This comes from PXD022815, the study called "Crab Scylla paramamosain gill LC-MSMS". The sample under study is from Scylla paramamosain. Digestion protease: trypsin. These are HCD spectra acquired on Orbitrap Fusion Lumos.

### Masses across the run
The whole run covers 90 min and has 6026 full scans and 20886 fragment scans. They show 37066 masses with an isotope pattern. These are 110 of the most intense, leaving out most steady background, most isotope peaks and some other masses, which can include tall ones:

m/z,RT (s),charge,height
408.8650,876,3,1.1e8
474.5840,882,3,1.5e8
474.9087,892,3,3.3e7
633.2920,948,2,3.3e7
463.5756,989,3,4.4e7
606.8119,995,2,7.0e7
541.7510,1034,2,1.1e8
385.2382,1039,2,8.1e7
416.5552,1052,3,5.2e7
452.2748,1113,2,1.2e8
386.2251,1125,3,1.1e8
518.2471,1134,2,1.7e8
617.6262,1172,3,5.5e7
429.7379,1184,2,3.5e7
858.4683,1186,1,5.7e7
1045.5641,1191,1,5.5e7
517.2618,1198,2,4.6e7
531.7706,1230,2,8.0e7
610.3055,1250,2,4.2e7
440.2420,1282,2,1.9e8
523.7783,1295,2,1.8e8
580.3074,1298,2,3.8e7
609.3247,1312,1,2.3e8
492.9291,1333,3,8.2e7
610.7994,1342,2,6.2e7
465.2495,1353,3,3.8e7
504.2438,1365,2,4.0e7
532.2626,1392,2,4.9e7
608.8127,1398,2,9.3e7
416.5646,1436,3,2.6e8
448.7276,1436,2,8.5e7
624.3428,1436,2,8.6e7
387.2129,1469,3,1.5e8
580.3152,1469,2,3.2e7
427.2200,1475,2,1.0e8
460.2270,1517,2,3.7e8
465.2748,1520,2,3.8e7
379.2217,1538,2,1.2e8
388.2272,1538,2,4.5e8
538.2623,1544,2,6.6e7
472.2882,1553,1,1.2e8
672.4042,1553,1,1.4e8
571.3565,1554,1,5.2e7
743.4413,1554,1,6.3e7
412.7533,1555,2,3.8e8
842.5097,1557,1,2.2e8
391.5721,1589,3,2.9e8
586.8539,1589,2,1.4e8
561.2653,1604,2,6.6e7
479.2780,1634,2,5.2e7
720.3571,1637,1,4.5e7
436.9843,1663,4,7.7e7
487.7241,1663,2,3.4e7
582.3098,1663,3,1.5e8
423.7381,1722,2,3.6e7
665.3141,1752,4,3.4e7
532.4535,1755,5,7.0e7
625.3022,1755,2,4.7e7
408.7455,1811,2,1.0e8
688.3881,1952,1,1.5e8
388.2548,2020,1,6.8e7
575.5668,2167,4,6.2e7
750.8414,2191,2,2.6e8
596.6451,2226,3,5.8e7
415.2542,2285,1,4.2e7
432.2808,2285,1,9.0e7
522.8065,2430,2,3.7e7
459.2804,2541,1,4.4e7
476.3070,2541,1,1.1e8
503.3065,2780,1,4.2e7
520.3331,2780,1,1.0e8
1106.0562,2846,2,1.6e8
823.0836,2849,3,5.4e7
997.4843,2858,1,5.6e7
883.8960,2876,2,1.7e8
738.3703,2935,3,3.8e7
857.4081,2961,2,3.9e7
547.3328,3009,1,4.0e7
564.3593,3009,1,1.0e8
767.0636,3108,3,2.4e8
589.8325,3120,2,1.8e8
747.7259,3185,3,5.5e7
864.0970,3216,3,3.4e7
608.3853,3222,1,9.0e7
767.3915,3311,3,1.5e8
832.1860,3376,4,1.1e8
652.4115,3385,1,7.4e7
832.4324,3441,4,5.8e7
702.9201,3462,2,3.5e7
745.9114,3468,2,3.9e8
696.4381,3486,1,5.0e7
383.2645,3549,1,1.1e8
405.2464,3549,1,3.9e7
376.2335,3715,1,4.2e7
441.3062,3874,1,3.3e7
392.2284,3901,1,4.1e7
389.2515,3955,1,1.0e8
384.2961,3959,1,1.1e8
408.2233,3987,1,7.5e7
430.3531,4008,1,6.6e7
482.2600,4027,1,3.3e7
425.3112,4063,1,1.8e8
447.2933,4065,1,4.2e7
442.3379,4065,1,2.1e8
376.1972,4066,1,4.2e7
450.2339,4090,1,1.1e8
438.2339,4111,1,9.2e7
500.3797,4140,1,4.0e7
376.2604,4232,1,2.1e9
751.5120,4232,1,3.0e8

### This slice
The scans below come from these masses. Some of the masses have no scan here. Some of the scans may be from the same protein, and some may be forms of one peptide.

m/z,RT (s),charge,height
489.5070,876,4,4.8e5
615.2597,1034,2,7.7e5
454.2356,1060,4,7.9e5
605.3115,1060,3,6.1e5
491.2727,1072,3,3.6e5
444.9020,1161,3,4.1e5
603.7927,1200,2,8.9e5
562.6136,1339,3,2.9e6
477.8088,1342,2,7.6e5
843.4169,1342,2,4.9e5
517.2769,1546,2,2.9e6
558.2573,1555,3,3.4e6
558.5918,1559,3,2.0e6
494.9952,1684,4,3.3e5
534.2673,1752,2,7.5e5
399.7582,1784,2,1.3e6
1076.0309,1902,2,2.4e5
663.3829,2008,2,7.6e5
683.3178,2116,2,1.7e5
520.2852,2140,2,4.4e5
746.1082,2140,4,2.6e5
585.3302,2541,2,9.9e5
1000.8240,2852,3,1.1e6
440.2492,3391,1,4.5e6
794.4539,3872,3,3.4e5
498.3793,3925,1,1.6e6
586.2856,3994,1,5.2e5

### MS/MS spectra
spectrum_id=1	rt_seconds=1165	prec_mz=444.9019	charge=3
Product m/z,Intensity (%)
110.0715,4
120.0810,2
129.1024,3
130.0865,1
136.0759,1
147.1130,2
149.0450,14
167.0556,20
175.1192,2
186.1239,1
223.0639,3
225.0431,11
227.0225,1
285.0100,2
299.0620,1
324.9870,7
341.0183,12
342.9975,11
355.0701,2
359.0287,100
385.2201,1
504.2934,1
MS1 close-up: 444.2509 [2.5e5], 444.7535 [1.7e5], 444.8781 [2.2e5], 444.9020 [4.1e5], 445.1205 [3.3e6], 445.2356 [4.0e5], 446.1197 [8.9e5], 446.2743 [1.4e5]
First choice: VREFLPQDSNK
Certainty: 0.55
Source protein: 4-hydroxy-2-oxoglutarate aldolase, mitochondrial (O3P69_000926, A0AAW0USC0), if the peptide is right
Fragment matches:
b2-NH3²⁺ 120.0810
y1-H2O 129.1024
y1-NH3 130.0865
y1 147.1130
b3 385.2201

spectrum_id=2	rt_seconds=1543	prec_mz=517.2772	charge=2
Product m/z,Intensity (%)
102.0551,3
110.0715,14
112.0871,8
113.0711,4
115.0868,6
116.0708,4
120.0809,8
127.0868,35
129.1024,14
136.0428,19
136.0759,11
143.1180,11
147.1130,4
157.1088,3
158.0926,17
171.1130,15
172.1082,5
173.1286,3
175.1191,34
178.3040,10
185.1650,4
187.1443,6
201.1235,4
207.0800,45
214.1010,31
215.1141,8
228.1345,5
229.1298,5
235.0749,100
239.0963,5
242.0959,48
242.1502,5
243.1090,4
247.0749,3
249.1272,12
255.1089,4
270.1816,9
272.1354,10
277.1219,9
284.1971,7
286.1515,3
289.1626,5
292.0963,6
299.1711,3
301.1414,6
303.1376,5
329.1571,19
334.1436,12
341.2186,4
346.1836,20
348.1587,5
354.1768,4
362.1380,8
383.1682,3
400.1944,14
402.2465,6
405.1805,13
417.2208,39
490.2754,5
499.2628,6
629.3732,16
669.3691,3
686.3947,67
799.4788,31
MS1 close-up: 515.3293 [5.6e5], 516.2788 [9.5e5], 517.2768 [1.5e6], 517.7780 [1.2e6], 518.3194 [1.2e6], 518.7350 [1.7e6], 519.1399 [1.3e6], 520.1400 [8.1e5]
First choice: AM(diox)IGIVAGGGR
Certainty: 0.85
Source protein: Large ribosomal subunit protein uL2 (O3P69_019233, A0AAW0SVU7)
Fragment matches:
imm R-NH3 112.0871
int. IG-CO 143.1180
y1-H2O 157.1088
y1-NH3 158.0926
int. IG 171.1130
y1 175.1191
a2 207.0800
y2-NH3 215.1141
int. VAG 228.1345
b2 235.0749
int. AGGG 243.1090
int. M(diox)I-CO 249.1272
int. GIV 270.1816
y3-NH3 272.1354
int. M(diox)I 277.1219
int. IGI 284.1971
y3 289.1626
y4-NH3 329.1571
int. M(diox)IG 334.1436
int. GIVA 341.2186
y4 346.1836
b3 348.1587
y5-NH3 400.1944
b4 405.1805
y5 417.2208
y6-NH3 499.2628
y7 629.3732
y8-NH3 669.3691
y8 686.3947
y9 799.4788

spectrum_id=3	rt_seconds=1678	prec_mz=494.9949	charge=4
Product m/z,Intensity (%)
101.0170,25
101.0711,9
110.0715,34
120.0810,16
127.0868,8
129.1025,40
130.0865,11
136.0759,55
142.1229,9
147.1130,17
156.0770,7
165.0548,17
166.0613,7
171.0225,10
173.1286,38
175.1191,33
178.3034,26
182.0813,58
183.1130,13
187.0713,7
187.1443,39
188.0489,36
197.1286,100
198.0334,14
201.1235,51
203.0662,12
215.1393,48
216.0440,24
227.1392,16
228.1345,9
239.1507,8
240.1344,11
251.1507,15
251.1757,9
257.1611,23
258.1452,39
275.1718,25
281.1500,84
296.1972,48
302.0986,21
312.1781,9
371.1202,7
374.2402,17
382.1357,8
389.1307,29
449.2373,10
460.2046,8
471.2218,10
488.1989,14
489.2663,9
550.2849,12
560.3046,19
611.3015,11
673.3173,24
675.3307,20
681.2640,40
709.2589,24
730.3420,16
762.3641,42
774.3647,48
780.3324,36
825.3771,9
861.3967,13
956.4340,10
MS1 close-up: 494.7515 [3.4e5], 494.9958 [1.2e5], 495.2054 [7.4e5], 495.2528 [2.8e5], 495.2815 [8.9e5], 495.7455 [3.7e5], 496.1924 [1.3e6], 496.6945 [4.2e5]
First choice: IHEDLNSVIDYQTHHR
Certainty: 0.90
Source protein: GOLD domain-containing protein (O3P69_006321, A0AAW0U3B7)
Fragment matches:
imm Q 101.0711
imm H 110.0715
imm Y 136.0759
y1 175.1191
b2 251.1507
y2 312.1781
y3 449.2373
y4 550.2849
y7 956.4340

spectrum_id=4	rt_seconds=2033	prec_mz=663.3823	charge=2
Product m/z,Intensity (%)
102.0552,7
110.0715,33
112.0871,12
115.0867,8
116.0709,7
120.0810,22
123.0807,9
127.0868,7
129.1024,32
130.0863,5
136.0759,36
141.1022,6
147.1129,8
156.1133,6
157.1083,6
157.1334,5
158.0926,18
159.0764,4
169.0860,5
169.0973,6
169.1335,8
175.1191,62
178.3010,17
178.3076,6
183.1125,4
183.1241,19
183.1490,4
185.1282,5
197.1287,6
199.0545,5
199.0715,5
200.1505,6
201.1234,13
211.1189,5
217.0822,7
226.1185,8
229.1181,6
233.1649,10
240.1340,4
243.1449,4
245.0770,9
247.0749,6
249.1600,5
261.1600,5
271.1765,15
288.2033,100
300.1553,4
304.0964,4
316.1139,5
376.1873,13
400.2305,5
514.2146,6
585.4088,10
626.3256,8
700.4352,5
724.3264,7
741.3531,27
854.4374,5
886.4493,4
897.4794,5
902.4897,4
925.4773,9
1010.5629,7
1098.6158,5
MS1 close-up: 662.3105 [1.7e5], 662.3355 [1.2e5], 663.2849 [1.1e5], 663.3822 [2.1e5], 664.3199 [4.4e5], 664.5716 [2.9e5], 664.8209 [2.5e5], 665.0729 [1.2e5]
First choice: RAPVSDDIALIR
Certainty: 0.99
Source protein: Peptidase S1 domain-containing protein (O3P69_010793, A0AAW0TF66)
Fragment matches:
imm R-NH3 112.0871
y1-H2O 157.1083
y1-NH3 158.0926
y1 175.1191
a2 200.1505
b2-NH3 211.1189
y2-NH3 271.1765
y2 288.2033
int. DIA 300.1553
int. PVSDD 514.2146
y5 585.4088
b6 626.3256
y6 700.4352
b7-NH3 724.3264
b7 741.3531
b8 854.4374
a9 897.4794
y8 902.4897
b9 925.4773
y10 1098.6158

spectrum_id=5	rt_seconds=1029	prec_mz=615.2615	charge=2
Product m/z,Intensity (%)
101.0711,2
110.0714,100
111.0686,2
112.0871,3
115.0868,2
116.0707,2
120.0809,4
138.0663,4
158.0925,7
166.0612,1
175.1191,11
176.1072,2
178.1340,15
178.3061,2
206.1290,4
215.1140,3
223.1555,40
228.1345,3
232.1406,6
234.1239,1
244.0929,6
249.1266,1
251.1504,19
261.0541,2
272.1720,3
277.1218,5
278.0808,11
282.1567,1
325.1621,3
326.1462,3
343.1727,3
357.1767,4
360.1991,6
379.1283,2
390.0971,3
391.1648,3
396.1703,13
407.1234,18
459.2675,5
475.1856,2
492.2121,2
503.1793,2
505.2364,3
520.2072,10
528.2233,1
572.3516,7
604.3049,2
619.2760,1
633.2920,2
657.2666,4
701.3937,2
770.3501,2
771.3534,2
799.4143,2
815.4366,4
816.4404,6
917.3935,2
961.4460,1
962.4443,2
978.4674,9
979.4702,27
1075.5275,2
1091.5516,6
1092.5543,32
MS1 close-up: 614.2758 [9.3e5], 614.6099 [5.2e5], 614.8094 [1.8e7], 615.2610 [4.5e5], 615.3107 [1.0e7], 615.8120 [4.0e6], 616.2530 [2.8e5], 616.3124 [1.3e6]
First choice: FTDM(ox)DVSGEGR
Certainty: 0.60
Source protein: N-acetylneuraminate lyase (O3P69_008640, A0AAW0SPJ7), if the peptide is right
Fragment matches:
imm R-NH3 112.0871
imm F 120.0809
y1-NH3 158.0925
y1 175.1191
y2-NH3 215.1140
y2 232.1406
b2 249.1266
y3-H2O 343.1727
y5 505.2364
y6 604.3049
y9-CH4SO 917.3935

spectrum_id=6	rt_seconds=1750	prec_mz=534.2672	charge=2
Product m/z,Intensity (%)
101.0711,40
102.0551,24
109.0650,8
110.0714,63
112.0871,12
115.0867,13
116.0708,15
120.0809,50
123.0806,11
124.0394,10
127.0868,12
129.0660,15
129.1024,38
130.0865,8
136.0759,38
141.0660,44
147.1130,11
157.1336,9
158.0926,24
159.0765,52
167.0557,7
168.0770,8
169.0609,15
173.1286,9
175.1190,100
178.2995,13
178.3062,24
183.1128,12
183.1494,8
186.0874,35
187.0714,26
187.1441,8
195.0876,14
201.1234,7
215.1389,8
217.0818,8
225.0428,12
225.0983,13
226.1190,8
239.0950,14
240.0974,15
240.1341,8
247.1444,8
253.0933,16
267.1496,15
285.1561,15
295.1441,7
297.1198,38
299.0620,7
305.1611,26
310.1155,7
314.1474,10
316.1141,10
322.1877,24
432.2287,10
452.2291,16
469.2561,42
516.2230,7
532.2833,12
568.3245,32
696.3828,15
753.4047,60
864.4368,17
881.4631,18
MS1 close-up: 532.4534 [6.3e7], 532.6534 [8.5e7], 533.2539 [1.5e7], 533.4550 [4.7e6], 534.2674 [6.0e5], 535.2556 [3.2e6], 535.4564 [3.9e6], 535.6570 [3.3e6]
First choice: GEQGQVFFR
Certainty: 0.99
Source protein: Fascin-like domain-containing protein (O3P69_000769, A0AAW0USL0)
Fragment matches:
imm Q 101.0711
imm E 102.0551
imm R-NH3 112.0871
imm F 120.0809
y1-NH3 158.0926
a2 159.0765
b2-H2O 169.0609
y1 175.1190
int. QG 186.0874
b2 187.0714
int. VF 247.1444
int. FF-CO 267.1496
int. GQV 285.1561
int. FF 295.1441
b3-H2O 297.1198
y2-NH3 305.1611
int. QGQ 314.1474
y2 322.1877
y3-NH3 452.2291
y3 469.2561
y4 568.3245
y5 696.3828
y6 753.4047
y7-NH3 864.4368
y7 881.4631

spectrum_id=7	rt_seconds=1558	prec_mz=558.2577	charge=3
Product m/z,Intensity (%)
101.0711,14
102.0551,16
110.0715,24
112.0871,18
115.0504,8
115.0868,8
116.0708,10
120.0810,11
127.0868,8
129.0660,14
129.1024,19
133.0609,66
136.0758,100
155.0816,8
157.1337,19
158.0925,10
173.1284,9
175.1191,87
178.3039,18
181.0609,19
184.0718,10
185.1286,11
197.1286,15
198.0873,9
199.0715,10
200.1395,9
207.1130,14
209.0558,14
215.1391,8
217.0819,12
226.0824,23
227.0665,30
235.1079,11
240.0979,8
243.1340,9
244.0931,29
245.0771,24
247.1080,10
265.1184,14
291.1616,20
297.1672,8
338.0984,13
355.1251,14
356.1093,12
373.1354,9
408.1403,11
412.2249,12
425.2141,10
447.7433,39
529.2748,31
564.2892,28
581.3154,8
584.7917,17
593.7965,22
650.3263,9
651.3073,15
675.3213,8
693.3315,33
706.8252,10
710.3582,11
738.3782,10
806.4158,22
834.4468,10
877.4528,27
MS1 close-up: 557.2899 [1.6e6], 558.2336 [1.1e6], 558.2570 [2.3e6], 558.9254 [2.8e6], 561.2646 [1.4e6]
First choice: DQQDEYALESYRR
Certainty: 0.99
Source protein: acetyl-CoA C-acetyltransferase (O3P69_011092, A0AAW0STC3)
Fragment matches:
imm Q 101.0711
imm E 102.0551
imm R-NH3 112.0871
imm Y 136.0758
int. AL-CO 157.1337
y1-NH3 158.0925
y1 175.1191
int. AL 185.1286
int. ES-H2O 199.0715
int. YA-CO 207.1130
int. LE-CO 215.1391
int. ES 217.0819
b2-H2O 226.0824
b2-NH3 227.0665
int. YA 235.1079
int. LE 243.1340
b2 244.0931
int. DE 245.0771
y4²⁺ 291.1616
b3-NH3 355.1251
int. QDE 373.1354
int. DEY 408.1403
y6²⁺ 412.2249
y7²⁺ 447.7433
y8²⁺ 529.2748
y4-NH3 564.2892
y4 581.3154
y9-H2O²⁺ 584.7917
y9²⁺ 593.7965
y10²⁺ 651.3073
y5-NH3 693.3315
y11-NH3²⁺ 706.8252
y5 710.3582
y6-NH3 806.4158
y7-NH3 877.4528

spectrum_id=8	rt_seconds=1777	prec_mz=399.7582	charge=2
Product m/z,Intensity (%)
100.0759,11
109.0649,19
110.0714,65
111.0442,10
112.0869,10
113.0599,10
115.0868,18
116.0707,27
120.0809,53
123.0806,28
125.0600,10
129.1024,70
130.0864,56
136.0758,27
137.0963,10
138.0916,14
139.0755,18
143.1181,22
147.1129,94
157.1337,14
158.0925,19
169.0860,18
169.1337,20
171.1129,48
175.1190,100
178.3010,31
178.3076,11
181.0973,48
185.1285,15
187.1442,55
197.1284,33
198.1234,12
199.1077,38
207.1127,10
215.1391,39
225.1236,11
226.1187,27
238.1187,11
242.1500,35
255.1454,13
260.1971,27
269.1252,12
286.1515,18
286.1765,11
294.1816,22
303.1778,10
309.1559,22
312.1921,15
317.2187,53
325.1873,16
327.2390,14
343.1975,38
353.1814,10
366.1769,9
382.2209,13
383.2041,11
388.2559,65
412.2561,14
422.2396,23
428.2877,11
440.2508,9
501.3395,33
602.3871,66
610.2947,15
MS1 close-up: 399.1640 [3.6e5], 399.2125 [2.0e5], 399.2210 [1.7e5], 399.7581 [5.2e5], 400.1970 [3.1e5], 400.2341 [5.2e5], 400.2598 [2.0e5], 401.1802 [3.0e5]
First choice: VPTLAGIK
Certainty: 0.99
Source protein: N-acetylneuraminate lyase (O3P69_008640, A0AAW0SPJ7)
Fragment matches:
y1-H2O 129.1024
y1-NH3 130.0864
y1 147.1129
a2 169.1337
b2 197.1284
int. LAG 242.1500
y2 260.1971
int. TLA 286.1765
int. PTL-H2O 294.1816
int. PTL 312.1921
y3 317.2187
int. TLAG 343.1975
y4 388.2559
int. PTLAG 440.2508
y5 501.3395
y6 602.3871

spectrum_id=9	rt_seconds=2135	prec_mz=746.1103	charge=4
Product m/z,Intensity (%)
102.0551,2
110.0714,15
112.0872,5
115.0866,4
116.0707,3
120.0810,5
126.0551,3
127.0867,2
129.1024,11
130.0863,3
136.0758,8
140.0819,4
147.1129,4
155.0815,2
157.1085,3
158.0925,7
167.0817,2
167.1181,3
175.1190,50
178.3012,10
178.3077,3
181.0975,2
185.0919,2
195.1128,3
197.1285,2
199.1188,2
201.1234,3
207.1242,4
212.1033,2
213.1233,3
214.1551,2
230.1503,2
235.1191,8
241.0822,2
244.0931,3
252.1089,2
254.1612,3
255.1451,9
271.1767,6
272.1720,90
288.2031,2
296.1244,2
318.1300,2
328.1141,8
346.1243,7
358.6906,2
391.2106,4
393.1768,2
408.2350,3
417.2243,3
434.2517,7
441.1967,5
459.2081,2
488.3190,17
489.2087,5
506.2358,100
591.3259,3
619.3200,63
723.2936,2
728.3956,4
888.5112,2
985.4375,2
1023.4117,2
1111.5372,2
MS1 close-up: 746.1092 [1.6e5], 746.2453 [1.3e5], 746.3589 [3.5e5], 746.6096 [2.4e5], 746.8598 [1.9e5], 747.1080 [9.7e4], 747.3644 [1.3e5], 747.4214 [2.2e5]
First choice: unidentified

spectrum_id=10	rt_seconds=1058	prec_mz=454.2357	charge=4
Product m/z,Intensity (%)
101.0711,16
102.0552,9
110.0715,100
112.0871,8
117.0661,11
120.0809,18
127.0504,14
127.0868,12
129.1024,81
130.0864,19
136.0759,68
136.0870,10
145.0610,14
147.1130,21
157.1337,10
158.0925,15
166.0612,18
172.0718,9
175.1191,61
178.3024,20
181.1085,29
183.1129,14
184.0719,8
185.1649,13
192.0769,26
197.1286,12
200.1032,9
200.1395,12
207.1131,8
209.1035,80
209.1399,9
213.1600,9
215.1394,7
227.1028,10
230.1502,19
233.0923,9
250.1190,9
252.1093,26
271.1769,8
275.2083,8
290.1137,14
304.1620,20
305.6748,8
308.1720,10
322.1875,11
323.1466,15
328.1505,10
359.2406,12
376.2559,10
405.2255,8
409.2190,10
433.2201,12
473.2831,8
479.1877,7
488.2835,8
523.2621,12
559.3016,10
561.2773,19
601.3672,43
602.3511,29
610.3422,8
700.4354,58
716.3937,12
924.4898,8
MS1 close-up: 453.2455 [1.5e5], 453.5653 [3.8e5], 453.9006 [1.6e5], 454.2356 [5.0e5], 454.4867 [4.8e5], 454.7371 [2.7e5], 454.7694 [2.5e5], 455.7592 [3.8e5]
First choice: GSGNYAQVIAHNPETKK
Certainty: 0.99
Source protein: Large ribosomal subunit protein uL2 (O3P69_019233, A0AAW0SVU7)
Fragment matches:
imm Q 101.0711
imm E 102.0552
imm H 110.0715
a2 117.0661
b2-H2O 127.0504
y1-H2O 129.1024
y1-NH3 130.0864
imm Y 136.0759
b2 145.0610
y1 147.1130
b3-H2O 184.0719
y2 275.2083
int. IAH 322.1875
int. AHN 323.1466
int. PET 328.1505
y3 376.2559
b5 479.1877
y5 602.3511
y6 716.3937
y8 924.4898

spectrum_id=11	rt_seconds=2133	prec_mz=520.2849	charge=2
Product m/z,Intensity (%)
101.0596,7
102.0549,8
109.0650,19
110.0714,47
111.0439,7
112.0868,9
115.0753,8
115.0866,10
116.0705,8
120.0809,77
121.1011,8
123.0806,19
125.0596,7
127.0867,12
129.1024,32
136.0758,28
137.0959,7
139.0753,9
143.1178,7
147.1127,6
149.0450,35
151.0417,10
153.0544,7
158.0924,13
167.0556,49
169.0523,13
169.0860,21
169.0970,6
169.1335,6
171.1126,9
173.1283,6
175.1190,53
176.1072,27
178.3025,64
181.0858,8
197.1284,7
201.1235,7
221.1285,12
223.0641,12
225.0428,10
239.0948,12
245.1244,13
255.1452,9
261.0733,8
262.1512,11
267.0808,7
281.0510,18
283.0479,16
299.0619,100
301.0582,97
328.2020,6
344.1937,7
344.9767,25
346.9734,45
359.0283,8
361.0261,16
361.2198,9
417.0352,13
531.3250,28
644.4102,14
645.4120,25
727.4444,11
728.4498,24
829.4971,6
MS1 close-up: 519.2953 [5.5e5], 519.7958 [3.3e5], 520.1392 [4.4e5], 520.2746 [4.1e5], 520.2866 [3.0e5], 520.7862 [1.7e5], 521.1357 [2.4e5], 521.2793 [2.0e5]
First choice: FTM(ox)LGIVSR
Certainty: 0.99
Source protein: Peptidase S1 domain-containing protein (O3P69_010793, A0AAW0TF66)
Fragment matches:
imm R-NH3 112.0868
imm F 120.0809
y1-NH3 158.0924
y1 175.1190
a2 221.1285
y2-NH3 245.1244
y2 262.1512
y3-NH3 344.1937
y3 361.2198
y5 531.3250
y6 644.4102
y7-CH4SO 727.4444

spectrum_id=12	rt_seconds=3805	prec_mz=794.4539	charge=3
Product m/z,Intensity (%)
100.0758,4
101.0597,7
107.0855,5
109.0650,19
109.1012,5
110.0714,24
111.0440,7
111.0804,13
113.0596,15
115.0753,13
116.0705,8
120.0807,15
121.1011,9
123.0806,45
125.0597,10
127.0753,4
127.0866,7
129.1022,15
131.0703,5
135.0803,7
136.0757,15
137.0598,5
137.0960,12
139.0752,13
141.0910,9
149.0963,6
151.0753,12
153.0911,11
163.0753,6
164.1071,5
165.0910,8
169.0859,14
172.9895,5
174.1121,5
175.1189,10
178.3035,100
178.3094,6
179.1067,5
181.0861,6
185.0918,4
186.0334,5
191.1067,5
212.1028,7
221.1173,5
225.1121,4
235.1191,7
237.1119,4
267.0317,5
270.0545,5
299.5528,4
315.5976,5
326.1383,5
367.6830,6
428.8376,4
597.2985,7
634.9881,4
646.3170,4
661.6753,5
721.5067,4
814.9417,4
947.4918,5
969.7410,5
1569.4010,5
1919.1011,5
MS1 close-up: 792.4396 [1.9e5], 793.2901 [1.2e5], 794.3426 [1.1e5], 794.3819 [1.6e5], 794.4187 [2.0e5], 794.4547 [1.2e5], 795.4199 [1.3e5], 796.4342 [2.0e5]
First choice: none found

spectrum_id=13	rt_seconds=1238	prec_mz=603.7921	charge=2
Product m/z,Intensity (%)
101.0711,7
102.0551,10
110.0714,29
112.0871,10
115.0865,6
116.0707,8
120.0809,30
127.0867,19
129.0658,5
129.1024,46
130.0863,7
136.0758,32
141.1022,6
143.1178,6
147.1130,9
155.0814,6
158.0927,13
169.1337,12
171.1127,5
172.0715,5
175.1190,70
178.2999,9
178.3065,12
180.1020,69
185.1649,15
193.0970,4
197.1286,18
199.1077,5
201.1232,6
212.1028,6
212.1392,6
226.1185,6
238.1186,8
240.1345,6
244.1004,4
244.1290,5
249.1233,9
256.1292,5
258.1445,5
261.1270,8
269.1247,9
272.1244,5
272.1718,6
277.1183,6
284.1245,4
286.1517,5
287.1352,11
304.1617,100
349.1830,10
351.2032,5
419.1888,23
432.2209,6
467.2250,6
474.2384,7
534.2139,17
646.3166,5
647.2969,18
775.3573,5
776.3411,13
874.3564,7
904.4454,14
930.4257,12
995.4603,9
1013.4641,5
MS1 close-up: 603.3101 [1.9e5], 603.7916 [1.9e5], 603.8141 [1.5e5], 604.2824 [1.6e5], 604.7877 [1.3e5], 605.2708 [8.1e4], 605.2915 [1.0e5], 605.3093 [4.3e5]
First choice: FEEQQIGAER
Certainty: 0.95
Source protein: T-complex protein 1 subunit eta (O3P69_009881, A0AAW0SMD2)
Fragment matches:
imm Q 101.0711
imm E 102.0551
imm R-NH3 112.0871
imm F 120.0809
y1-NH3 158.0927
y1 175.1190
a2 249.1233
b2 277.1183
y2-H2O 286.1517
y2-NH3 287.1352
y2 304.1617
y4 432.2209
b4 534.2139
b6 775.3573

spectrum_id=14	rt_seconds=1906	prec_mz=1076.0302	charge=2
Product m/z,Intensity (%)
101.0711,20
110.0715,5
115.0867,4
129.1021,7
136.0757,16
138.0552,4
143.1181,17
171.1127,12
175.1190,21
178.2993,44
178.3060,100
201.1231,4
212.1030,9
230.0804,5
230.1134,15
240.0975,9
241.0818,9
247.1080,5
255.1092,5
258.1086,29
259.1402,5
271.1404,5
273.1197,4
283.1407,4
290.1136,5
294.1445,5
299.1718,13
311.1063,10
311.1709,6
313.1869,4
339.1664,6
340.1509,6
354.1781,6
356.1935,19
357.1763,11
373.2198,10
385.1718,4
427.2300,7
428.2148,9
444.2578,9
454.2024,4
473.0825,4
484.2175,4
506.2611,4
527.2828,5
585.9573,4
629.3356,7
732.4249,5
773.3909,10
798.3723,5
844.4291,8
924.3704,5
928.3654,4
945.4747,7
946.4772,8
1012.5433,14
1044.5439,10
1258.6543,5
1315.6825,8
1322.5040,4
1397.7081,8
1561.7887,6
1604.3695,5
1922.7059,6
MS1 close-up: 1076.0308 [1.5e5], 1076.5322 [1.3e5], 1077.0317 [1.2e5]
First choice: AVQEVYM(ox)GNVVTAGSGQAPTR
Certainty: 0.99
Source protein: acetyl-CoA C-acetyltransferase (O3P69_011092, A0AAW0STC3)
Fragment matches:
imm Q 101.0711
imm Y 136.0757
a2 143.1181
b2 171.1127
y1 175.1190
int. TAG-H2O 212.1030
int. TAG 230.1134
int. SGQ-H2O 255.1092
y2-NH3 259.1402
int. GNV 271.1404
int. SGQ 273.1197
b3 299.1718
int. NVV 313.1869
int. VQE-H2O 339.1664
int. GQAP 354.1781
y3-NH3 356.1935
int. VQE 357.1763
y3 373.2198
y4-NH3 427.2300
b4 428.2148
y4 444.2578
b5 527.2828
y6 629.3356
y8 773.3909
y9 844.4291
y10 945.4747
y10 M+1 946.4772
y11 1044.5439
y15-CH4SO 1397.7081

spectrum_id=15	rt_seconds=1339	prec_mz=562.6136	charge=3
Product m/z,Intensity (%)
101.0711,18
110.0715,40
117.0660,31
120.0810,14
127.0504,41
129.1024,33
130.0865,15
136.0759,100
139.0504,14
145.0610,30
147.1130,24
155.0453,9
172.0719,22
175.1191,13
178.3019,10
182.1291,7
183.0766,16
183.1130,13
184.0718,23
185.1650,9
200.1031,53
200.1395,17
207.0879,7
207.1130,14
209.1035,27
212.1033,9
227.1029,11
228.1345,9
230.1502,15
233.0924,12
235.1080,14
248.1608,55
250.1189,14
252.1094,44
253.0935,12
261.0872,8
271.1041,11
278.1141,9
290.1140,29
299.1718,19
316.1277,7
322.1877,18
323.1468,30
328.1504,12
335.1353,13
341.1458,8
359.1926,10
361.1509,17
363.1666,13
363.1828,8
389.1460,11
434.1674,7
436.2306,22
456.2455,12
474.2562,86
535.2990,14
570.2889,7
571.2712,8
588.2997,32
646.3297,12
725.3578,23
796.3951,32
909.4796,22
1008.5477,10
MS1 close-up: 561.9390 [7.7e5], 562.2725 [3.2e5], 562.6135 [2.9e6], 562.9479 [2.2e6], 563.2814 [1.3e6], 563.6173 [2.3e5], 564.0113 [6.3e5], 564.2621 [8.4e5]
Compared with scan 10, this peptide measures about 128.09 Da lighter. Recurring here: scan 10's b2 and y1. Shifted by that mass: that scan's y3 to 248.1608 (y2 here), y5 to 474.2562 (y4 here), y6 to 588.2997 (y5 here), y8 to 796.3951 (y7 here).
First choice: GSGNYAQVIAHNPETK
Certainty: 0.99
Source protein: Large ribosomal subunit protein uL2 (O3P69_019233, A0AAW0SVU7)
Fragment matches:
imm Q 101.0711
imm H 110.0715
a2 117.0660
b2-H2O 127.0504
y1-H2O 129.1024
y1-NH3 130.0865
imm Y 136.0759
b2 145.0610
y1 147.1130
int. GN 172.0719
b3-H2O 184.0718
int. AQ 200.1031
int. QV-CO 200.1395
int. YA-CO 207.1130
int. AH 209.1035
int. NP 212.1033
int. PE 227.1029
int. QV 228.1345
y2-H2O 230.1502
int. YA 235.1080
y2 248.1608
int. NY-CO 250.1189
int. HN 252.1094
int. NY 278.1141
int. AQV 299.1718
b4 316.1277
int. IAH 322.1877
int. AHN 323.1468
int. PET 328.1504
int. GNY 335.1353
int. NPE 341.1458
y3-H2O 359.1926
int. YAQ 363.1666
y6²⁺ 363.1828
int. IAHN 436.2306
y4-H2O 456.2455
y4 474.2562
y5-H2O 570.2889
y5-NH3 571.2712
y5 588.2997
y6 725.3578
y7 796.3951
y8 909.4796
y9 1008.5477

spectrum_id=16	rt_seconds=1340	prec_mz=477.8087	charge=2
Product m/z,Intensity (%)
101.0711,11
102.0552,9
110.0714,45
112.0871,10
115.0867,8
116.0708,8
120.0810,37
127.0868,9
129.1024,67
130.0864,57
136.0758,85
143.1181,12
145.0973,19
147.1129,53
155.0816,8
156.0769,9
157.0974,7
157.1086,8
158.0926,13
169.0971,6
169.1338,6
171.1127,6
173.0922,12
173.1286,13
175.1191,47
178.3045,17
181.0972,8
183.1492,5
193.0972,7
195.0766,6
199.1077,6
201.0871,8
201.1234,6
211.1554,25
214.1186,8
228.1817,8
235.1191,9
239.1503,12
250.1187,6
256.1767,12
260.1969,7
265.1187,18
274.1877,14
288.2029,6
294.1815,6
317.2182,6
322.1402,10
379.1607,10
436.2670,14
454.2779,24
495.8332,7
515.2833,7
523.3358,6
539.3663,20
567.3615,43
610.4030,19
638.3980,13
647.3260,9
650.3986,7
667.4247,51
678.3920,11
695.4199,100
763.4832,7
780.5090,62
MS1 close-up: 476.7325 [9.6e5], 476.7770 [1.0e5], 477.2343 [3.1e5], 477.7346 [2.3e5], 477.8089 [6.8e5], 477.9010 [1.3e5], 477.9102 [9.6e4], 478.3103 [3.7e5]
Relative to scan 8, the neutral mass is about 156.10 Da heavier. The peaks in common include that scan's y1, y2 and y3.
First choice: RVPTLAGIK
Certainty: 0.99
Source protein: N-acetylneuraminate lyase (O3P69_008640, A0AAW0SPJ7)
Fragment matches:
imm R-NH3 112.0871
y1-H2O 129.1024
y1-NH3 130.0864
y1 147.1129
a2 228.1817
b2-NH3 239.1503
b2 256.1767
y2 260.1969
y3 317.2182
b4-H2O 436.2670
b4 454.2779
a5 539.3663
b5 567.3615
a6 610.4030
b6 638.3980
a7 667.4247
b7-NH3 678.3920
b7 695.4199

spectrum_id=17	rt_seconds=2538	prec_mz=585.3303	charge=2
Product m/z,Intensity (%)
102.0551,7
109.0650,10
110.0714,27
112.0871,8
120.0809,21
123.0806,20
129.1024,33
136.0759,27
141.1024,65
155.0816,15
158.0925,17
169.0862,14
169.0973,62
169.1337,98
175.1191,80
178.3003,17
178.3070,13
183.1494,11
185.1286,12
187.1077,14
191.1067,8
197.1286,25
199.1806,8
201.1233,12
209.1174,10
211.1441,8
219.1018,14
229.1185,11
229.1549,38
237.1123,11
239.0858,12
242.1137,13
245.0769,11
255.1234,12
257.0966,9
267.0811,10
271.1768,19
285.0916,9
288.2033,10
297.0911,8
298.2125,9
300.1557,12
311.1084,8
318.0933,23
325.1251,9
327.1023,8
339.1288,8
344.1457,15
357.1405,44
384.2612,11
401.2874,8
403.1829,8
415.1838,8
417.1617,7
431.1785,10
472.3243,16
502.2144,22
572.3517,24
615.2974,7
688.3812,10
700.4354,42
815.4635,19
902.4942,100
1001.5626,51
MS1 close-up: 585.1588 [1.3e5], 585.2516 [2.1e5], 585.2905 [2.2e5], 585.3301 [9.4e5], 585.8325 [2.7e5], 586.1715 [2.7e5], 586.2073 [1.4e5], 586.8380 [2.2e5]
Compared with scan 4, this peptide measures about 156.10 Da lighter. Shared peaks include that scan's y1, y2, y6 and y8.
First choice: APVSDDIALIR
Certainty: 0.99
Source protein: Peptidase S1 domain-containing protein (O3P69_010793, A0AAW0TF66)
Fragment matches:
imm R-NH3 112.0871
a2 141.1024
y1-NH3 158.0925
b2 169.0973
y1 175.1191
y2-NH3 271.1768
y2 288.2033
int. IAL 298.2125
int. DIA 300.1557
int. SDD 318.0933
int. DDI 344.1457
y3-NH3 384.2612
y3 401.2874
int. DDIA 415.1838
int. VSDD 417.1617
int. SDDI 431.1785
y4 472.3243
y6 700.4354
y7 815.4635
y8 902.4942
y9 1001.5626

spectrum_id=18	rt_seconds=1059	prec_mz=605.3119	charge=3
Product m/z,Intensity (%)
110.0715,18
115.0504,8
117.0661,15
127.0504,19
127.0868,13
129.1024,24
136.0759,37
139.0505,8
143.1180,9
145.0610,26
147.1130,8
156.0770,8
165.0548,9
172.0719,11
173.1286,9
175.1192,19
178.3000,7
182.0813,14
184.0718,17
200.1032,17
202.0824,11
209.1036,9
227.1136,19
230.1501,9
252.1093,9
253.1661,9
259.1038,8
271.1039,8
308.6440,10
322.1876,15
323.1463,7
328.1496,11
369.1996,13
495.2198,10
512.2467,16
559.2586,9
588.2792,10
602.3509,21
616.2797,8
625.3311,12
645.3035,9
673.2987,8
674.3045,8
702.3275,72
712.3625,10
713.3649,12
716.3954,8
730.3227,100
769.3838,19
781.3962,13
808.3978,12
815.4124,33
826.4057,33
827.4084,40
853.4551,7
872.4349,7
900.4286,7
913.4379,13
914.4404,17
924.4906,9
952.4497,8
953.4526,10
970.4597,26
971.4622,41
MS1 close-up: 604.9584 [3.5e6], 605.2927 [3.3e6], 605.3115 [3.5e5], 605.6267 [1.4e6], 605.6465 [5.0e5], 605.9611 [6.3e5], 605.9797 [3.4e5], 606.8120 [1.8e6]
Same neutral mass as scan 10, at another charge and at about the same time. Shared peaks include that scan's b2, y1, y5, y6 and y8.
First choice: GSGNYAQVIAHNPETKK
Certainty: 0.90
Source protein: Large ribosomal subunit protein uL2 (O3P69_019233, A0AAW0SVU7)
Fragment matches:
imm H 110.0715
a2 117.0661
b2-H2O 127.0504
y1-H2O 129.1024
imm Y 136.0759
b2 145.0610
y1 147.1130
b3-H2O 184.0718
b3 202.0824
y5 602.3509
y6 716.3954
y7 853.4551
b9-H2O 872.4349
y8 924.4906

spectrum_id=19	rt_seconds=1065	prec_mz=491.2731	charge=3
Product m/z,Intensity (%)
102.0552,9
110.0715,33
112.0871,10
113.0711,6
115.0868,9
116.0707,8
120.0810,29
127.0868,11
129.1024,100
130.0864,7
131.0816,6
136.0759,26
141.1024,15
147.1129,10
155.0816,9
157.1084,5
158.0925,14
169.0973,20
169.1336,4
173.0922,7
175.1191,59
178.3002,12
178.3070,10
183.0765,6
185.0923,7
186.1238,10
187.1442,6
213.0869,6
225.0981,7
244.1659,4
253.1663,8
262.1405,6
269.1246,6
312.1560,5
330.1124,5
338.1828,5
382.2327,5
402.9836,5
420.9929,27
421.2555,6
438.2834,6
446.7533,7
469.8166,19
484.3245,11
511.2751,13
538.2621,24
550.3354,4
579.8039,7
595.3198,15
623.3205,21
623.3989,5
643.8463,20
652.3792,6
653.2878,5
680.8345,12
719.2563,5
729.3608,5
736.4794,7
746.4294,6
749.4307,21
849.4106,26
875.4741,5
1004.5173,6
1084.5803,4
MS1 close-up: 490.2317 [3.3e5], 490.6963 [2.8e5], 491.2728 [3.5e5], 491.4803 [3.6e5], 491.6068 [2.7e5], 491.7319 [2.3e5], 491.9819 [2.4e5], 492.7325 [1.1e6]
First choice: GKPALRPVDYAER
Certainty: 0.99
Source protein: Large ribosomal subunit protein uL2 (O3P69_019233, A0AAW0SVU7)
Fragment matches:
imm E 102.0552
imm R-NH3 112.0871
imm Y 136.0759
y1-H2O 157.1084
y1-NH3 158.0925
b2-NH3 169.0973
y1 175.1191
b2 186.1238
int. PVD 312.1560
int. PALR 438.2834
y4 538.2621
y10²⁺ 595.3198
b6 623.3989
y11²⁺ 643.8463
y5 653.2878
y7 849.4106

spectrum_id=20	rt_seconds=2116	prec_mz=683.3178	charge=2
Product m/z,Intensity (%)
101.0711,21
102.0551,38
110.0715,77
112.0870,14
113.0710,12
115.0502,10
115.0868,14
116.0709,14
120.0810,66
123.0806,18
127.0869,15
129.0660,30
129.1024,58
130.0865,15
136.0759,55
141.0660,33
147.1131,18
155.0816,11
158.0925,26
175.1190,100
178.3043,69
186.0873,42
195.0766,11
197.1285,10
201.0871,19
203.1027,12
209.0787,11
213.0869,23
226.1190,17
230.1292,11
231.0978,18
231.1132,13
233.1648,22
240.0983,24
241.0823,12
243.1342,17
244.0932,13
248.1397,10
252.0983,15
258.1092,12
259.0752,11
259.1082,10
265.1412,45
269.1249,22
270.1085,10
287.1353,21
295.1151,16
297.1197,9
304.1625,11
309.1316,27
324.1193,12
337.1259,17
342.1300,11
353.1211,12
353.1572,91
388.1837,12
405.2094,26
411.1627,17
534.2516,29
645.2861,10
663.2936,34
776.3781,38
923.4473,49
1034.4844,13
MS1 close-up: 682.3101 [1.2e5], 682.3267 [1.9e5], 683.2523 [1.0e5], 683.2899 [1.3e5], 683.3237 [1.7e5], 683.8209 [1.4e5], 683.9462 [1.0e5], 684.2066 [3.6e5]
First choice: GGAEQFLEETER
Certainty: 0.99
Source protein: T-complex protein 1 subunit eta (O3P69_009881, A0AAW0SMD2)
Fragment matches:
imm Q 101.0711
imm E 102.0551
imm R-NH3 112.0870
b2 115.0502
imm F 120.0810
a3 158.0925
y1 175.1190
b3 186.0873
int. GAE-H2O 240.0983
int. GAE 258.1092
y2-NH3 287.1353
b4-H2O 297.1197
y2 304.1625
y3-NH3 388.1837
y3 405.2094
y4 534.2516
y5-H2O 645.2861
y5 663.2936
y6 776.3781
y7 923.4473
y8-NH3 1034.4844

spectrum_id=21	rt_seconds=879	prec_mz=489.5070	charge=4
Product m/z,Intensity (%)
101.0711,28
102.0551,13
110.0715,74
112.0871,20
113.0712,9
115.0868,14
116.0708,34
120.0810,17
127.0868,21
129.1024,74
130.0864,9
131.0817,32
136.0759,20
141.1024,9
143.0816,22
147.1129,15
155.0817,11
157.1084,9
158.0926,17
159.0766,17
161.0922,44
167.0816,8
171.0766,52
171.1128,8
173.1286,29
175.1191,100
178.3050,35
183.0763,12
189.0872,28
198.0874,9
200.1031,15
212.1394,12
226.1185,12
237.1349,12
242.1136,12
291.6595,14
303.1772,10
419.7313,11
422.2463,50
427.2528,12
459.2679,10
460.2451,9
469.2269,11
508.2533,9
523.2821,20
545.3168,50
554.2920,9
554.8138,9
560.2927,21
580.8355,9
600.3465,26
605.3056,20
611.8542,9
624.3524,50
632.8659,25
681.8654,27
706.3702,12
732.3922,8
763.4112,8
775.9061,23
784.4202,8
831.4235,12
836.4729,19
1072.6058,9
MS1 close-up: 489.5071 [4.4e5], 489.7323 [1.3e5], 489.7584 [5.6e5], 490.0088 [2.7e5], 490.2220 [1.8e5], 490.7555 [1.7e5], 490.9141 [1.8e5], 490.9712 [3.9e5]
First choice: TSAQSTDSAPRPRPSLQR
Certainty: 0.90
Source protein: Adapter molecule Crk (O3P69_009618, A0AAW0SWB9)
Fragment matches:
imm Q 101.0711
imm R-NH3 112.0871
int. SA-CO 131.0817
y1-H2O 157.1084
y1-NH3 158.0926
int. SA 159.0766
a2 161.0922
b2-H2O 171.0766
y1 175.1191
b2 189.0872
int. AQ 200.1031
b3-H2O 242.1136
y2 303.1772
y11³⁺ 422.2463
y7²⁺ 427.2528
y14³⁺ 523.2821
y9-NH3²⁺ 545.3168
y10-NH3²⁺ 580.8355
y5 600.3465
y11-NH3²⁺ 624.3524
y11²⁺ 632.8659
y12-NH3²⁺ 681.8654
y13-NH3²⁺ 732.3922
y14-NH3²⁺ 775.9061
y14²⁺ 784.4202
y7-NH3 836.4729

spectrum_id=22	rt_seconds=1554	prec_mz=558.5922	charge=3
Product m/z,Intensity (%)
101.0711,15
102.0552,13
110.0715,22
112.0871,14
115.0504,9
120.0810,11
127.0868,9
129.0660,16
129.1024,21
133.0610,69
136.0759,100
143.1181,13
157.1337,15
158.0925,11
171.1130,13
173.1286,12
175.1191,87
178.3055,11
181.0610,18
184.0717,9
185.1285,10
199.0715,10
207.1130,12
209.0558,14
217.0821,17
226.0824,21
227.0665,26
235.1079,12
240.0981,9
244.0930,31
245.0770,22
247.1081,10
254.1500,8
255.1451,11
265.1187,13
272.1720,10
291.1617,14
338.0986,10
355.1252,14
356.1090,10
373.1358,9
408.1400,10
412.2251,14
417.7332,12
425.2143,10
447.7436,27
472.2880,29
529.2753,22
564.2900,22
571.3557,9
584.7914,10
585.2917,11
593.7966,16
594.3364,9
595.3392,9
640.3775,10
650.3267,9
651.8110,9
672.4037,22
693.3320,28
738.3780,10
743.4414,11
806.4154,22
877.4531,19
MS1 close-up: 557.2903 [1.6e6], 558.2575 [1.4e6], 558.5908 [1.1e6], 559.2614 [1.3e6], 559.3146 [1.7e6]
First choice: DQQDEYALESYRR at M+1
Certainty: 0.99
Source protein: acetyl-CoA C-acetyltransferase (O3P69_011092, A0AAW0STC3)
Fragment matches:
imm Q 101.0711
imm E 102.0552
imm R-NH3 112.0871
imm Y 136.0759
int. AL-CO 157.1337
y1-NH3 158.0925
y1 175.1191
int. AL 185.1285
int. ES-H2O 199.0715
int. YA-CO 207.1130
int. ES 217.0821
b2-H2O 226.0824
b2-NH3 227.0665
int. YA 235.1079
b2 244.0930
int. DE 245.0770
y4²⁺ 291.1617
b3-NH3 355.1252
int. QDE 373.1358
int. DEY 408.1400
y6²⁺ 412.2251
y7²⁺ 447.7436
y8²⁺ 529.2753
y4-NH3 564.2900
y9-H2O²⁺ 584.7914
y9-H2O²⁺ M+1 585.2917
y9²⁺ 593.7966
y5-NH3 693.3320
y6-NH3 806.4154
y7-NH3 877.4531

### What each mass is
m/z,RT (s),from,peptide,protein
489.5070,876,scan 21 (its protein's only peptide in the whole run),TSAQSTDSAPRPRPSLQR,Adapter molecule Crk (A0AAW0SWB9) (rests on one peptide)
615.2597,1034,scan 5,FTDM(ox)DVSGEGR (uncertain),"N-acetylneuraminate lyase (A0AAW0SPJ7), if the peptide is right"
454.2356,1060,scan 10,GSGNYAQVIAHNPETKK,Large ribosomal subunit protein uL2 (A0AAW0SVU7)
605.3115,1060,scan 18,GSGNYAQVIAHNPETKK,Large ribosomal subunit protein uL2 (A0AAW0SVU7)
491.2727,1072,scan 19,GKPALRPVDYAER,Large ribosomal subunit protein uL2 (A0AAW0SVU7)
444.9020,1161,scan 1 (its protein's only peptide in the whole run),VREFLPQDSNK (uncertain),"4-hydroxy-2-oxoglutarate aldolase, mitochondrial (A0AAW0USC0), if the peptide is right (rests on one peptide)"
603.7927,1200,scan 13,FEEQQIGAER,T-complex protein 1 subunit eta (A0AAW0SMD2)
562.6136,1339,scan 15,GSGNYAQVIAHNPETK,Large ribosomal subunit protein uL2 (A0AAW0SVU7)
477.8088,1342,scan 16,RVPTLAGIK,N-acetylneuraminate lyase (A0AAW0SPJ7)
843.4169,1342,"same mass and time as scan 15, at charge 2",GSGNYAQVIAHNPETK,Large ribosomal subunit protein uL2 (A0AAW0SVU7)
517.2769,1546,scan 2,AM(diox)IGIVAGGGR,Large ribosomal subunit protein uL2 (A0AAW0SVU7)
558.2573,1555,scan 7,DQQDEYALESYRR,acetyl-CoA C-acetyltransferase (A0AAW0STC3)
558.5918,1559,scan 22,DQQDEYALESYRR at M+1,acetyl-CoA C-acetyltransferase (A0AAW0STC3)
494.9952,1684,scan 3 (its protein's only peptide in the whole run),IHEDLNSVIDYQTHHR,GOLD domain-containing protein (A0AAW0U3B7) (rests on one peptide)
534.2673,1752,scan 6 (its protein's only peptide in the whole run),GEQGQVFFR,Fascin-like domain-containing protein (A0AAW0USL0) (rests on one peptide)
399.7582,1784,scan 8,VPTLAGIK,N-acetylneuraminate lyase (A0AAW0SPJ7)
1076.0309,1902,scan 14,AVQEVYM(ox)GNVVTAGSGQAPTR,acetyl-CoA C-acetyltransferase (A0AAW0STC3)
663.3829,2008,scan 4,RAPVSDDIALIR,Peptidase S1 domain-containing protein (A0AAW0TF66)
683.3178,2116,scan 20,GGAEQFLEETER,T-complex protein 1 subunit eta (A0AAW0SMD2)
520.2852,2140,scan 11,FTM(ox)LGIVSR,Peptidase S1 domain-containing protein (A0AAW0TF66)
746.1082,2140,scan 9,no label,-
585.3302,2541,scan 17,APVSDDIALIR,Peptidase S1 domain-containing protein (A0AAW0TF66)
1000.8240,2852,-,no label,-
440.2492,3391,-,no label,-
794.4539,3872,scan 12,no label,-
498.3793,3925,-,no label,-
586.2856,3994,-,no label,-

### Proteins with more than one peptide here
- Scans 2, 10, 15, 18 and 19: 4 peptides of Large ribosomal subunit protein uL2 (O3P69_019233, A0AAW0SVU7). These scans cover residues 25-37, 129-145 and 164-174 of its 257 residues.
- Scans 4, 11 and 17: 3 peptides of Peptidase S1 domain-containing protein (O3P69_010793, A0AAW0TF66). These scans cover residues 704-715 and 819-827 of its 857 residues.
- Scans 7, 14 and 22: 2 peptides of acetyl-CoA C-acetyltransferase (O3P69_011092, A0AAW0STC3). These scans cover residues 68-88 and 192-204 of its 507 residues.
- Scans 8 and 16: 2 peptides of N-acetylneuraminate lyase (O3P69_008640, A0AAW0SPJ7). These scans cover residues 178-186 of its 322 residues. Scan 5 may belong here too.
- Scans 13 and 20: 2 peptides of T-complex protein 1 subunit eta (O3P69_009881, A0AAW0SMD2). These scans cover residues 347-356 and 375-386 of its 541 residues.